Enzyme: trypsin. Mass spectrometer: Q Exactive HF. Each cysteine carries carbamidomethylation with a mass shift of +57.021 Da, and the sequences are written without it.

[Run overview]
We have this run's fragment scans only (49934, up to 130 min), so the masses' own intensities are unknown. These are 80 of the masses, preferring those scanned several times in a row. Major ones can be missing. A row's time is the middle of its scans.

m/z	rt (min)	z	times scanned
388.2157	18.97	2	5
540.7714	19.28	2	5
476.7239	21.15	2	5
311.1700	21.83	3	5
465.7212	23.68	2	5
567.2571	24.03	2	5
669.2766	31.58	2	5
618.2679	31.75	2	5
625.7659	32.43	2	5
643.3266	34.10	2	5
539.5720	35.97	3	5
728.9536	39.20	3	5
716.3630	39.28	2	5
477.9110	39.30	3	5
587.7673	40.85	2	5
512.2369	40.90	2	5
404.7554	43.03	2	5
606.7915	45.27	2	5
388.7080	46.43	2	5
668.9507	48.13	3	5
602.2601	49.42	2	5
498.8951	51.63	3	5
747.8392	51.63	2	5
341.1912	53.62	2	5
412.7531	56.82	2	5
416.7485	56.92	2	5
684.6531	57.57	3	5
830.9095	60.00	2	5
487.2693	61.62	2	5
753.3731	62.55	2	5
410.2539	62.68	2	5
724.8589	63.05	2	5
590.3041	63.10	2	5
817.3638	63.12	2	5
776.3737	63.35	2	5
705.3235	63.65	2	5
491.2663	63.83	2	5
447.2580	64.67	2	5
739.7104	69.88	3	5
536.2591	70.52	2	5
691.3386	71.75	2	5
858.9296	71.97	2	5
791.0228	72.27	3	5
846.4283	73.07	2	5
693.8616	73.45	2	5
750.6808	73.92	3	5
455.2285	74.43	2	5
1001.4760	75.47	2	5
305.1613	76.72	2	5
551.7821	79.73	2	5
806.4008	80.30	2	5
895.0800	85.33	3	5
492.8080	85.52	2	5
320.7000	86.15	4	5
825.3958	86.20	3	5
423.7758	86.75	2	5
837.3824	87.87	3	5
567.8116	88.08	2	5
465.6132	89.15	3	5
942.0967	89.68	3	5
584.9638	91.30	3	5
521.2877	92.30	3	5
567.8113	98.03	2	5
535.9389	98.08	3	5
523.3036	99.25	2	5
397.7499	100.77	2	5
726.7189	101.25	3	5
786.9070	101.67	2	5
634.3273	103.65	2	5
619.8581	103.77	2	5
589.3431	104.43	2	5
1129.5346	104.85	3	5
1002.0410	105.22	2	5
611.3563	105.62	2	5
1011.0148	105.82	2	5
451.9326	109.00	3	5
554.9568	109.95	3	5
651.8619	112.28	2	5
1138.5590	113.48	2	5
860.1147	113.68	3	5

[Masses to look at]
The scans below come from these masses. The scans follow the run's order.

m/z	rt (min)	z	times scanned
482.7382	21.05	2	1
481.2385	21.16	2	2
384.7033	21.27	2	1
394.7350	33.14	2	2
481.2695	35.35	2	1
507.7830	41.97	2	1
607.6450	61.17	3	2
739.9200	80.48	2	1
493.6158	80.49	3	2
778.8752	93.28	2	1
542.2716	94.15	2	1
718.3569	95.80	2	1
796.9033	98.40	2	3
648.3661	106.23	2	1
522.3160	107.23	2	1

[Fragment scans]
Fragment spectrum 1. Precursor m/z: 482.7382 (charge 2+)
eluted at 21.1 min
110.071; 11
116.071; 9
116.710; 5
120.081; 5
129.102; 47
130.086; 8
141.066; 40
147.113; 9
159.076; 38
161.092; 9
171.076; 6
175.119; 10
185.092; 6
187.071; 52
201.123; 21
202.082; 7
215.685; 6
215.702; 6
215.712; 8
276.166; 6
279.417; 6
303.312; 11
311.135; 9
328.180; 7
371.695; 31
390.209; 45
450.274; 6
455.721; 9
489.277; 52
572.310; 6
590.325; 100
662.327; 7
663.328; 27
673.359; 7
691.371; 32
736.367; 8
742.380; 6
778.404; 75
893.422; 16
Peak assignments:
y1 +R: 175.12
y2 +T: 276.17
y3 +N: 390.21
y4 +V: 489.28
y5 +T: 590.33
y6 +T: 691.37
y7 +S: 778.40
y8 +D: 893.42
b2 +AD: 187.07
y5-18: 572.31
y6-18: 673.36
a2: 159.08
int. TV: 201.12
Match: ADSTTVNTR (99%)

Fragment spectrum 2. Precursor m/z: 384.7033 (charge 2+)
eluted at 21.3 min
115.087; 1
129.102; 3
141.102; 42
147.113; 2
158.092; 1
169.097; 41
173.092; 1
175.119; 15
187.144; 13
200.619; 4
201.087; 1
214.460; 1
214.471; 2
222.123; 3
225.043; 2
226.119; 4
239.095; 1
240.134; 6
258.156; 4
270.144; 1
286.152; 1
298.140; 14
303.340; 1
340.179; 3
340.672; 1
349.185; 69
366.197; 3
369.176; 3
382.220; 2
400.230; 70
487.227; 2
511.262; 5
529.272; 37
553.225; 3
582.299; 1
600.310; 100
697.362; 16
Peak assignments:
y1 +R: 175.12
y3 +PQ: 400.23
y4 +E: 529.27
y5 +A: 600.31
y6 +P: 697.36
y6^2: 349.19
b2 +AP: 169.10
b3 +A: 240.13
b4 +E: 369.18
y1-17: 158.09
y2-17: 286.15
y3-18: 382.22
y4-18: 511.26
y5-18: 582.30
y6-18^2: 340.18
y6-17^2: 340.67
b3-18: 222.12
a2: 141.10
int. AE-28: 173.09
int. AE: 201.09
int. PQ: 226.12
int. PAE: 298.14
Match: APAEPQR (99%)

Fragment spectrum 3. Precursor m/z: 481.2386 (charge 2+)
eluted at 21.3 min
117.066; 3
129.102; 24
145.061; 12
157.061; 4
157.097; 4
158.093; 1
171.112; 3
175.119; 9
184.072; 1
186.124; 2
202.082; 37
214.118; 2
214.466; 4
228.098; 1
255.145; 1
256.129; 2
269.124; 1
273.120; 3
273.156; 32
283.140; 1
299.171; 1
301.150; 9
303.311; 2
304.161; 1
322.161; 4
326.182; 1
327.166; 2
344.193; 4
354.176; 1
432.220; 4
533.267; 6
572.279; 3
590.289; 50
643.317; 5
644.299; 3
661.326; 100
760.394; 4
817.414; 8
Peak assignments:
y1 +R: 175.12
y2 +E: 304.16
y3 +Q: 432.22
y4 +T: 533.27
y5 +G: 590.29
y6 +A: 661.33
y7 +V: 760.39
y8 +G: 817.41
b2 +SG: 145.06
b3 +G: 202.08
b4 +V: 301.15
y1-17: 158.09
y5-18: 572.28
y6-18: 643.32
y6-17: 644.30
y6-18^2: 322.16
b3-18: 184.07
b4-18: 283.14
b5-18: 354.18
a2: 117.07
a4: 273.16
int. GV-28: 129.10
int. GV: 157.10
int. VA: 171.11
int. GGV: 214.12
Match: SGGVAGTQER (99%)

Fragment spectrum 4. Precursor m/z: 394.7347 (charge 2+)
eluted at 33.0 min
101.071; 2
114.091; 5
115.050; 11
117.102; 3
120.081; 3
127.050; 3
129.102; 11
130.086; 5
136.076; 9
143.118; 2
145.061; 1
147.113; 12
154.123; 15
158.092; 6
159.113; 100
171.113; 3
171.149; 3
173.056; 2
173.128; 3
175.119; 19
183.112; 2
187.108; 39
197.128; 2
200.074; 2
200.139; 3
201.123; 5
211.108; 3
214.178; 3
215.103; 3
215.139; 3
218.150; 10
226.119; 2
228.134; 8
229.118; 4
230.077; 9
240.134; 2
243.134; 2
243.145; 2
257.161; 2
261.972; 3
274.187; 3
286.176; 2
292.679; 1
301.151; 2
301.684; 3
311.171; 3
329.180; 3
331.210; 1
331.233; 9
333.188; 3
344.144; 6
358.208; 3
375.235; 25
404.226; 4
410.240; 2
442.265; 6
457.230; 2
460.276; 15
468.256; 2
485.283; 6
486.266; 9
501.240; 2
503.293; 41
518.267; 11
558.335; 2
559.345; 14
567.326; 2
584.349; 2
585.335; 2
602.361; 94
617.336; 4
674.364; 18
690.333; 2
Peak assignments:
y1 +R: 175.12
y2 +V: 274.19
y3 +T: 375.24
y4 +Q: 503.29
y5 +V: 602.36
y5^2: 301.68
b2 +SV: 187.11
b3 +V: 286.18
y1-17: 158.09
y2-17: 257.16
y3-17: 358.21
y4-18: 485.28
y4-17: 486.27
y4-18^2: 243.15
y5-18: 584.35
y5-17: 585.34
y5-18^2: 292.68
a2: 159.11
int. TV-28: 173.13
int. TV-18: 183.11
int. VQ-28: 200.14
int. TV: 201.12
int. VQ: 228.13
int. VQT-18: 311.17
int. VQT: 329.18
Imm-Q: 101.07
Match: SVVQTVR (80%)

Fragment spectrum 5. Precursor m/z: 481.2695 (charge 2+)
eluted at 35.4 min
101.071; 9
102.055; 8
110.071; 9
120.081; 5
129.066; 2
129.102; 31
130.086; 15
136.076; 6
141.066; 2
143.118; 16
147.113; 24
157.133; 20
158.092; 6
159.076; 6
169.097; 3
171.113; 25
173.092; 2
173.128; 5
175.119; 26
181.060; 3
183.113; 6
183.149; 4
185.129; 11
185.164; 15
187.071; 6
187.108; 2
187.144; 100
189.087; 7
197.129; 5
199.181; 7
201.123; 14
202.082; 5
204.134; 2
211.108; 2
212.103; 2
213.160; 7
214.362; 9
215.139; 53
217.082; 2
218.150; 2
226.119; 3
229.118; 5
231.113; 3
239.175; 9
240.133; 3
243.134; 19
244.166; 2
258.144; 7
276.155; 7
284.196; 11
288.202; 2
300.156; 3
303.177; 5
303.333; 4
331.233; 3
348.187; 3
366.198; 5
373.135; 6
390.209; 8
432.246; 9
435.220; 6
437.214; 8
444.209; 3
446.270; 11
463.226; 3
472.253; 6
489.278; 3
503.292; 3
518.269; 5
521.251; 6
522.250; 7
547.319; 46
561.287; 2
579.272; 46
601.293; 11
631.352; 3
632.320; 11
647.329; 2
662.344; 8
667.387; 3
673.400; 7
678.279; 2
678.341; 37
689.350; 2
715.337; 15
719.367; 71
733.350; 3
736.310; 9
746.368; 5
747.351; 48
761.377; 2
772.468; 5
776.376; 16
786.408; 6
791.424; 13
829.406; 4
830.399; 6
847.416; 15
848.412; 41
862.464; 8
Peak assignments:
y1 +K: 147.11
y2 +G: 204.13
y4 +GS: 348.19
y5 +S: 435.22
y6 +S: 522.25
y7 +G: 579.27
y8 +V: 678.34
y9 +I: 791.42
y10 +A: 862.46
b2 +VA: 171.11
b3 +I: 284.20
y1-18: 129.10
y1-17: 130.09
y2-17: 187.11
a2: 143.12
Match: VAIVGSSGSGK (99%)

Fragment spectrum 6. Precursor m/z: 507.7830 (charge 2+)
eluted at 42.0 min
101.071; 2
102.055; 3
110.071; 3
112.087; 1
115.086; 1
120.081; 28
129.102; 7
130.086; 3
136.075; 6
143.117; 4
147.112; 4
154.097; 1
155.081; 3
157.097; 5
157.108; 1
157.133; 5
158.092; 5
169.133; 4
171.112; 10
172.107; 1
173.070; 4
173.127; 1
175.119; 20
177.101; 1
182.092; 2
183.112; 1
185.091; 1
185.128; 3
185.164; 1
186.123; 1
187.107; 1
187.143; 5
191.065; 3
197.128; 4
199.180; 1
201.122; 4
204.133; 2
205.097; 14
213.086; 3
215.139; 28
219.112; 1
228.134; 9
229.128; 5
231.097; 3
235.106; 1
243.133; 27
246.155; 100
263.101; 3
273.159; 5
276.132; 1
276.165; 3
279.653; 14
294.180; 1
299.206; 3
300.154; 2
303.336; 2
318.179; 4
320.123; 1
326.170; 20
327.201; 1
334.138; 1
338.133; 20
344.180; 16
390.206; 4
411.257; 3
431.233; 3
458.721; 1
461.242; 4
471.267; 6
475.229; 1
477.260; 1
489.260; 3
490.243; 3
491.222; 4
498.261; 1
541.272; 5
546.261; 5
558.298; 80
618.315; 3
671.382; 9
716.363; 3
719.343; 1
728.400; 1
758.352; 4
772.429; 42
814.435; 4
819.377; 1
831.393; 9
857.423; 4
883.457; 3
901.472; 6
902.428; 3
Peak assignments:
y1 +R: 175.12
y3 +SQ: 390.21
y4 +A: 461.24
y5 +P: 558.30
y5^2: 279.65
y6 +L: 671.38
y7 +T: 772.43
y8 +E: 901.47
b2 +IE: 243.13
b3 +T: 344.18
y1-18: 157.11
y1-17: 158.09
y5-17: 541.27
y8-18: 883.46
b3-18: 326.17
a2: 215.14
int. ET-18: 213.09
int. ET: 231.10
Imm-Q: 101.07
Imm-E: 102.06
Imm-R-17: 112.09
Match: IETLPASQR (99%)

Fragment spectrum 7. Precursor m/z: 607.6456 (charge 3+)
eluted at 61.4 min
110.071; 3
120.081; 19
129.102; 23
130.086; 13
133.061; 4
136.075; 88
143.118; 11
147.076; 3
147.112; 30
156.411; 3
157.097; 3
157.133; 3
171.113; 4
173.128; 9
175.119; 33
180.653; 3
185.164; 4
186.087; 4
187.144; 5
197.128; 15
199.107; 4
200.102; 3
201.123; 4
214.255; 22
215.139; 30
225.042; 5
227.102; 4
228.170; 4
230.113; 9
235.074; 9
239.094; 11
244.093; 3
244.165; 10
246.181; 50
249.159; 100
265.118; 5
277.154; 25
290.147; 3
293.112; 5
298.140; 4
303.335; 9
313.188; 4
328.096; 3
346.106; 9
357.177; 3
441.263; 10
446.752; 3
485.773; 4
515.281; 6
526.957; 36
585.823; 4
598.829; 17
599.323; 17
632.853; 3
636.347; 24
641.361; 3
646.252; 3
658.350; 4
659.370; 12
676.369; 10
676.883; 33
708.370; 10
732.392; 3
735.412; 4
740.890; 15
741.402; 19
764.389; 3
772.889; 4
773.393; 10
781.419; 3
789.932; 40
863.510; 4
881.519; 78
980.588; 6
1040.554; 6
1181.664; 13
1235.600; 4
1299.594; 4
Peak assignments:
y1 +K: 147.11
y2 +V: 246.18
y5 +PGD: 515.28
y8 +PIR: 881.52
y8^2: 441.26
y9 +V: 980.59
y11 +SN: 1181.66
y13^2 +SM(+15.99): 708.37
y14^2 +E: 772.89
b2 +LY: 277.15
y1-18: 129.10
y1-17: 130.09
y2-18: 228.17
y8-18: 863.51
y13-64^2: 676.37
y14-64^2: 740.89
a2: 249.16
int. VP: 197.13
int. SM(+15.99): 235.07
int. YE-28: 265.12
int. YE: 293.11
int. PIRPGD: 636.35
Imm-Y: 136.08
Match: LYESM(+15.99)SNVPIRPGDVK (99%)

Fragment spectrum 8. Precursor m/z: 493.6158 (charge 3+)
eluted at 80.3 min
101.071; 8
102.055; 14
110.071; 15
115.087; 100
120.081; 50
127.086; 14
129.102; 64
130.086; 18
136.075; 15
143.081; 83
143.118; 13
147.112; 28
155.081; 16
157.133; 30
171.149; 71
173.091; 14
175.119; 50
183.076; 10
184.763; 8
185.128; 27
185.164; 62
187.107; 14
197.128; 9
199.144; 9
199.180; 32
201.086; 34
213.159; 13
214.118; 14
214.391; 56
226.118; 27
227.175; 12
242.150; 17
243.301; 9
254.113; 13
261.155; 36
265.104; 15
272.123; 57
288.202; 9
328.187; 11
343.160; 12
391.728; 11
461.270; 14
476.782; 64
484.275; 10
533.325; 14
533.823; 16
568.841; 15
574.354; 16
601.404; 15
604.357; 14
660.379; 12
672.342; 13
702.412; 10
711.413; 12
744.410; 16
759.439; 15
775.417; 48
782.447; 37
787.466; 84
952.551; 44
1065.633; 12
Peak assignments:
y1 +K: 147.11
y2 +N: 261.16
y4 +TV: 461.27
y5 +I: 574.35
y6 +H: 711.41
y7 +A: 782.45
y7^2: 391.73
y9 +GL: 952.55
y9^2: 476.78
y10 +L: 1065.63
y10^2: 533.33
y11^2 +A: 568.84
y12^2 +A: 604.36
b2 +AA: 143.08
b3 +E: 272.12
b4 +A: 343.16
y1-18: 129.10
y1-17: 130.09
b3-18: 254.11
a2: 115.09
int. ALG: 242.15
Imm-E: 102.06
Imm-H: 110.07
y10^2 iso1: 533.82
Match: AAEAALGLAHITVNK (99%)

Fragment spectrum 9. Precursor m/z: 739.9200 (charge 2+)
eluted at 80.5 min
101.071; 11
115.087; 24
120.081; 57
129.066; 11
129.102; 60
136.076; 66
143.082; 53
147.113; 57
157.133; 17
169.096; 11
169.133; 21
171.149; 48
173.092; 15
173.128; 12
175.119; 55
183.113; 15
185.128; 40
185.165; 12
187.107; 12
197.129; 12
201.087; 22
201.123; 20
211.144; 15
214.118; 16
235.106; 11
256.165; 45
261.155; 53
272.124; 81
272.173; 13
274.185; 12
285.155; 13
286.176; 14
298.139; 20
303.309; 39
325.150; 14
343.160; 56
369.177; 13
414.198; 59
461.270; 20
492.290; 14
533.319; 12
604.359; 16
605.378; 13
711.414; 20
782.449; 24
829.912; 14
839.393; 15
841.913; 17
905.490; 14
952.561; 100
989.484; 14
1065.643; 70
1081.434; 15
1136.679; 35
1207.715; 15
The same neutral mass as scan 8, at another charge and at about the same time. The peaks in common include scan 8's y2, y4, y6, y7, y9, y10, y10^2 and y12^2.
Peak assignments:
y1 +K: 147.11
y2 +N: 261.16
y4 +TV: 461.27
y6 +HI: 711.41
y7 +A: 782.45
y9 +GL: 952.56
y10 +L: 1065.64
y10^2: 533.32
y11 +A: 1136.68
y12 +A: 1207.72
y12^2: 604.36
b2 +AA: 143.08
b3 +E: 272.12
b4 +A: 343.16
b5 +A: 414.20
b10: 905.49
y1-18: 129.10
b4-18: 325.15
a2: 115.09
int. AL-28: 157.13
int. AE-28: 173.09
int. TV-28: 173.13
int. TV-18: 183.11
int. AL: 185.13
int. AE: 201.09
int. TV: 201.12
int. VN: 214.12
int. AAL: 256.17
Match: AAEAALGLAHITVNK (99%)

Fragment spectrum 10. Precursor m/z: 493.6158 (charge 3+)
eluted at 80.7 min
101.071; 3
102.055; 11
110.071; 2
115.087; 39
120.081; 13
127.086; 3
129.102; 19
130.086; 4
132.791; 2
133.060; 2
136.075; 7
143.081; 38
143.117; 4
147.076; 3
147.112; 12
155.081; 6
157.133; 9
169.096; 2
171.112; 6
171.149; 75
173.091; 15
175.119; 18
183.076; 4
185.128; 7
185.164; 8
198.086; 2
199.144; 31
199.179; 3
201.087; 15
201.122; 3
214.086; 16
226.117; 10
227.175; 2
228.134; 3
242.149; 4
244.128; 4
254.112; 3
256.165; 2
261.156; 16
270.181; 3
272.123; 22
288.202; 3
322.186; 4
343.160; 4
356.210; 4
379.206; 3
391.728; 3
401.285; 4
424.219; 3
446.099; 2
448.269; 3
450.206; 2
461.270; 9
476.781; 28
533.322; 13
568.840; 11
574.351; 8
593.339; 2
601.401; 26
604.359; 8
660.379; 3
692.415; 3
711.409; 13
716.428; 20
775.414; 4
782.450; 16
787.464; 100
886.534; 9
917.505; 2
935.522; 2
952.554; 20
Same precursor as scan 8 and at about the same time. The peaks in common include scan 8's y6, y7, y7^2, y9, y9^2, y10^2, y11^2 and y12^2.
Peak assignments:
y1 +K: 147.11
y2 +N: 261.16
y4 +TV: 461.27
y5 +I: 574.35
y6 +H: 711.41
y6^2: 356.21
y7 +A: 782.45
y7^2: 391.73
y8^2 +L: 448.27
y9 +G: 952.55
y9^2: 476.78
y10^2 +L: 533.32
y11^2 +A: 568.84
y12^2 +A: 604.36
b2 +AA: 143.08
b3 +E: 272.12
b4 +A: 343.16
y1-18: 129.10
y1-17: 130.09
y9-17: 935.52
b3-18: 254.11
a2: 115.09
a3: 244.13
int. ALG: 242.15
int. AAL: 256.17
int. LAH: 322.19
int. GLAH: 379.21
Imm-E: 102.06
Imm-H: 110.07
Match: AAEAALGLAHITVNK (99%)
Probably mixed in: VVADSILLR/2 at m/z 493.31, with y1 175.12, b2 199.14, b3 270.18, y2 288.20, y3 401.29, y5 601.40, y6 716.43, y7 787.46, y8 886.53

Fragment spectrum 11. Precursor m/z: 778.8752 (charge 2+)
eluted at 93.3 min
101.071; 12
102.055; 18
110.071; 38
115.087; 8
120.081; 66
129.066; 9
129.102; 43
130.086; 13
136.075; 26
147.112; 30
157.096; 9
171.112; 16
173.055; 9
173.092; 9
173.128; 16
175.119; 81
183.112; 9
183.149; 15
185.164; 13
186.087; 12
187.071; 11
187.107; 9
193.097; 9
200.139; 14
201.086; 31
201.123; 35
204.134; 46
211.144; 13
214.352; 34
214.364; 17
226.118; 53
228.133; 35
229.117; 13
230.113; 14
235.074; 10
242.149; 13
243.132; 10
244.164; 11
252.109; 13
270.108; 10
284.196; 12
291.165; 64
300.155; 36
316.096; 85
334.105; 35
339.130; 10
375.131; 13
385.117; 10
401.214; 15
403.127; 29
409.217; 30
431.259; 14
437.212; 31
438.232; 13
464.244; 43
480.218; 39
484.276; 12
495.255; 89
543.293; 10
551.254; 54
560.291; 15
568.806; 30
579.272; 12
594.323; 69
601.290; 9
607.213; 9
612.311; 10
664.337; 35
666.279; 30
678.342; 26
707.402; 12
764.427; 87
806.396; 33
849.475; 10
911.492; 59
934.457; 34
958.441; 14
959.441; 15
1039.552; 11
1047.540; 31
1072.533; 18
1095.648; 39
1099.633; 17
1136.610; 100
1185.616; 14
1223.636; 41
Peak assignments:
y1 +K: 147.11
y2 +G: 204.13
y3 +S: 291.17
y4 +F: 438.23
y5 +G: 495.26
y6 +V: 594.32
y7 +L: 707.40
y8 +G: 764.43
y9 +F: 911.49
y10 +Q: 1039.55
y11 +P: 1136.61
y11^2: 568.81
y12 +S: 1223.64
b2 +EG: 187.07
b3 +M(+15.99): 334.11
y1-18: 129.10
y1-17: 130.09
y2-17: 187.11
y11-17^2: 560.29
b3-64: 270.11
b3-18: 316.10
b4-18: 403.13
a1: 102.06
int. VG: 157.10
int. GL: 171.11
int. PQ: 226.12
int. M(+15.99)S: 235.07
int. PQFGL: 543.29
Imm-Q: 101.07
Imm-F: 120.08
Match: EGM(+15.99)SPQFGLVGFSGK (99%)

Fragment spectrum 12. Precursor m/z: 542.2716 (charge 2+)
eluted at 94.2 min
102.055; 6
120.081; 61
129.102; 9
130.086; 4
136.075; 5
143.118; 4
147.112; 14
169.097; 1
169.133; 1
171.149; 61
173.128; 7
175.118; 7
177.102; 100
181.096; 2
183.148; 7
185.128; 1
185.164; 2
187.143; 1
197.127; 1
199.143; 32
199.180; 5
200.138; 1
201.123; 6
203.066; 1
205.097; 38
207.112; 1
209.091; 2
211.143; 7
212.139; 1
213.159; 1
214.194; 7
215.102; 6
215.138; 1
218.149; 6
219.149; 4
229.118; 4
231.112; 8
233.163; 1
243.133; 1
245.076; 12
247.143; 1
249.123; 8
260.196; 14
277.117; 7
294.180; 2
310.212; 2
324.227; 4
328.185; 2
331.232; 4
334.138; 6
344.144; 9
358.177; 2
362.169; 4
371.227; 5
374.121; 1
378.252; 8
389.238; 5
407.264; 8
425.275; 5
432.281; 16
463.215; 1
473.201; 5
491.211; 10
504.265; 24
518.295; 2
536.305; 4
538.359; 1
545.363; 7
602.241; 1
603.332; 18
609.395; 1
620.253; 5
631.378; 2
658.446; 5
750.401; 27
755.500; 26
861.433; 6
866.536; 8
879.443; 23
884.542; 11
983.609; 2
Peak assignments:
y1 +K: 147.11
y2 +I: 260.20
y3 +E: 389.24
y4 +D: 504.27
y5 +V: 603.33
y6 +F: 750.40
y7 +E: 879.44
b2 +GF: 205.10
b3 +E: 334.14
y1-18: 129.10
y1-17: 130.09
y3-18: 371.23
y7-18: 861.43
a2: 177.10
int. VD: 215.10
int. EI-28: 215.14
int. FV-28: 219.15
int. EI: 243.13
int. DE: 245.08
int. FV: 247.14
int. FE-28: 249.12
int. FE: 277.12
int. VDE: 344.14
int. FVD: 362.17
int. EFVD: 491.21
Imm-E: 102.06
Imm-F: 120.08
Match: GFEFVDEIK (99%)
Probably mixed in: VVEPLITLAK/2 at m/z 541.84, with b2 199.14, y2 218.15, b3 328.19, y3 331.23, y4 432.28, y5 545.36, y6 658.45, y7 755.50, y8 884.54, y9 983.61

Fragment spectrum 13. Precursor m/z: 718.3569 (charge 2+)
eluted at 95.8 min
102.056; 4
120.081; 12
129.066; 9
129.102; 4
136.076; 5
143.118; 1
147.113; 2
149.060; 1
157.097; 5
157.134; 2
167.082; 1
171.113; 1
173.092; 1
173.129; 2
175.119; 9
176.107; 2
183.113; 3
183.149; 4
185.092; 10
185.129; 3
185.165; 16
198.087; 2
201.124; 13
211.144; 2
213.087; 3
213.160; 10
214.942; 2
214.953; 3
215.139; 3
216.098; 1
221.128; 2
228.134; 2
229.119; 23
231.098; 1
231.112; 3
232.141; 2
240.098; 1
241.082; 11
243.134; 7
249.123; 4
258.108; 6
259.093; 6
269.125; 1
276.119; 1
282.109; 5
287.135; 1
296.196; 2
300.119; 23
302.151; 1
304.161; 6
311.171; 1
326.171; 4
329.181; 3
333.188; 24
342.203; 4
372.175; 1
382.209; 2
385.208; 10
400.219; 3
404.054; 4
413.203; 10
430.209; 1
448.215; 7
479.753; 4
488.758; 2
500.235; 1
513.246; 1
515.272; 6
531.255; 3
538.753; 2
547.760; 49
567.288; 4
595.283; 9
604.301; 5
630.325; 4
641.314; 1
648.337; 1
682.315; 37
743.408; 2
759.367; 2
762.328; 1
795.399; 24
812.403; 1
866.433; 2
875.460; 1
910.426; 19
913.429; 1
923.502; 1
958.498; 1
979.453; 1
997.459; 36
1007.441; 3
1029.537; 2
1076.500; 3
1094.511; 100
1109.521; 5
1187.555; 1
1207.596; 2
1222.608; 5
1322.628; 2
Peak assignments:
y1 +R: 175.12
y2 +G: 232.14
y3 +T: 333.19
y4 +D: 448.22
y5 +F: 595.28
y6 +S: 682.32
y7 +I: 795.40
y8 +D: 910.43
y9 +S: 997.46
y10 +P: 1094.51
y10^2: 547.76
y11 +I: 1207.60
y11^2: 604.30
y12 +D: 1322.63
b2 +LD: 229.12
b3 +I: 342.20
b6 +PSD: 641.31
y4-18: 430.21
y9-18: 979.45
y10-18: 1076.50
y10-18^2: 538.75
a2: 201.12
int. PS-28: 157.10
int. PS-18: 167.08
int. IP-28: 183.15
int. PS: 185.09
int. IP: 211.14
int. PSD-18: 282.11
int. PSD: 300.12
int. DIP: 326.17
int. DIPS: 413.20
int. PSDIS: 500.24
Imm-F: 120.08
Match: LDIPSDISFDTGR (99%)

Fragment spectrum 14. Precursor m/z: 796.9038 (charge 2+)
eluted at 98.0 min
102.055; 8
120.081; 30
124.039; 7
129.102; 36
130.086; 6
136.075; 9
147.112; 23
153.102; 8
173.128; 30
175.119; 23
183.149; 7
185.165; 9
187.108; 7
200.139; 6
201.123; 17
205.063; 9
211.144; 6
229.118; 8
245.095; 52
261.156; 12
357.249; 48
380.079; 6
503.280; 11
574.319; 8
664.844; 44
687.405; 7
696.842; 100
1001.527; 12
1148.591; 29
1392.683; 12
Peak assignments:
y1 +K: 147.11
y2 +N: 261.16
y4 +EL: 503.28
y5 +A: 574.32
y6 +L: 687.41
y9 +NEA: 1001.53
y10 +F: 1148.59
y12 +PM(+15.99): 1392.68
y12^2: 696.84
b2 +TV: 201.12
y1-18: 129.10
y1-17: 130.09
y12-64^2: 664.84
a2: 173.13
int. PM(+15.99): 245.10
Imm-E: 102.06
Imm-F: 120.08
Match: TVPM(+15.99)FNEALAELNK (99%)

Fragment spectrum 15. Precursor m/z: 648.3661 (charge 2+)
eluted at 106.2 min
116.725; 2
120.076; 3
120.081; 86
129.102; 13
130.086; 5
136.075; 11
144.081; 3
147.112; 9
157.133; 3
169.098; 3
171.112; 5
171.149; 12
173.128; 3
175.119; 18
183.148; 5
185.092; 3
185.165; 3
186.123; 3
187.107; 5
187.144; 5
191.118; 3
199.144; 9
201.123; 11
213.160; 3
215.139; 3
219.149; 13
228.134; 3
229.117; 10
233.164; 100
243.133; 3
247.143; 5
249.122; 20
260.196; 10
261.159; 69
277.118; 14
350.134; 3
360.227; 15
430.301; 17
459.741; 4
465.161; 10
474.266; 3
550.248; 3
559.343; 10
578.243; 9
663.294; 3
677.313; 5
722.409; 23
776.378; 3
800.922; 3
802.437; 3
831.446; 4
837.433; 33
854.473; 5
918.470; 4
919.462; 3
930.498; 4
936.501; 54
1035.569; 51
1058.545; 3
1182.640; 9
Peak assignments:
y1 +K: 147.11
y2 +L: 260.20
y4 +GI: 430.30
y5 +E: 559.34
y6 +Y: 722.41
y7 +D: 837.43
y8 +V: 936.50
y9 +V: 1035.57
y10 +F: 1182.64
b2 +LF: 261.16
b3 +V: 360.23
y1-18: 129.10
y1-17: 130.09
a2: 233.16
int. GI: 171.11
int. VV-28: 171.15
int. VV: 199.14
int. FV-28: 219.15
int. FV: 247.14
int. YEG: 350.13
int. DYEG: 465.16
Imm-F: 120.08
Imm-Y: 136.08
Match: LFVVDYEGILK (99%)

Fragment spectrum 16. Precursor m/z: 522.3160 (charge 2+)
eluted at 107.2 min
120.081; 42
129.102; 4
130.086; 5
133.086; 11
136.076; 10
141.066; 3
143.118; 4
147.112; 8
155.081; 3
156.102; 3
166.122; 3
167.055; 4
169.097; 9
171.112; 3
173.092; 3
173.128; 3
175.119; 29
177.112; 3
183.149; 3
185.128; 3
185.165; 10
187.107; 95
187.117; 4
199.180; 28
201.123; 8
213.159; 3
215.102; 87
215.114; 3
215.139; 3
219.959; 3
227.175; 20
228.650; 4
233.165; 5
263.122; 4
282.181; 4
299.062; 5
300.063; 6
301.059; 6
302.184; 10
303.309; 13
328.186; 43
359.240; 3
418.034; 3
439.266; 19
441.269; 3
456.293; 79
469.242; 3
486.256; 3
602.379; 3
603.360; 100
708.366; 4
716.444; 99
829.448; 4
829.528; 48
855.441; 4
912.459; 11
Peak assignments:
y1 +R: 175.12
y3 +AL: 359.24
y4 +P: 456.29
y4^2: 228.65
y5 +F: 603.36
y5^2: 302.18
y6 +L: 716.44
y7 +I: 829.53
b2 +DV: 215.10
b3 +I: 328.19
b4 +L: 441.27
y4-17: 439.27
a2: 187.11
int. PA: 169.10
int. AL: 185.13
int. VI-28: 185.17
int. IL-28: 199.18
int. VI: 213.16
int. IL: 227.18
int. PAL: 282.18
Imm-F: 120.08
Match: DVILFPALR (99%)

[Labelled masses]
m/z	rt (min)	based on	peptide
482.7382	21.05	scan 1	ADSTTVNTR
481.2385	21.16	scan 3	SGGVAGTQER
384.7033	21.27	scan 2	APAEPQR
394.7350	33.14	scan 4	SVVQTVR (uncertain)
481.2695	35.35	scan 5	VAIVGSSGSGK
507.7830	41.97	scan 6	IETLPASQR
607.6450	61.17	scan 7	LYESM(+15.99)SNVPIRPGDVK
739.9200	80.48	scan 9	AAEAALGLAHITVNK
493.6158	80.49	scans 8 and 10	AAEAALGLAHITVNK
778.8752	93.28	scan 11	EGM(+15.99)SPQFGLVGFSGK
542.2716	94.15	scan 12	GFEFVDEIK
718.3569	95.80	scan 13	LDIPSDISFDTGR
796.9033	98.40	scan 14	TVPM(+15.99)FNEALAELNK
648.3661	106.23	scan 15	LFVVDYEGILK
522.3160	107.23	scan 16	DVILFPALR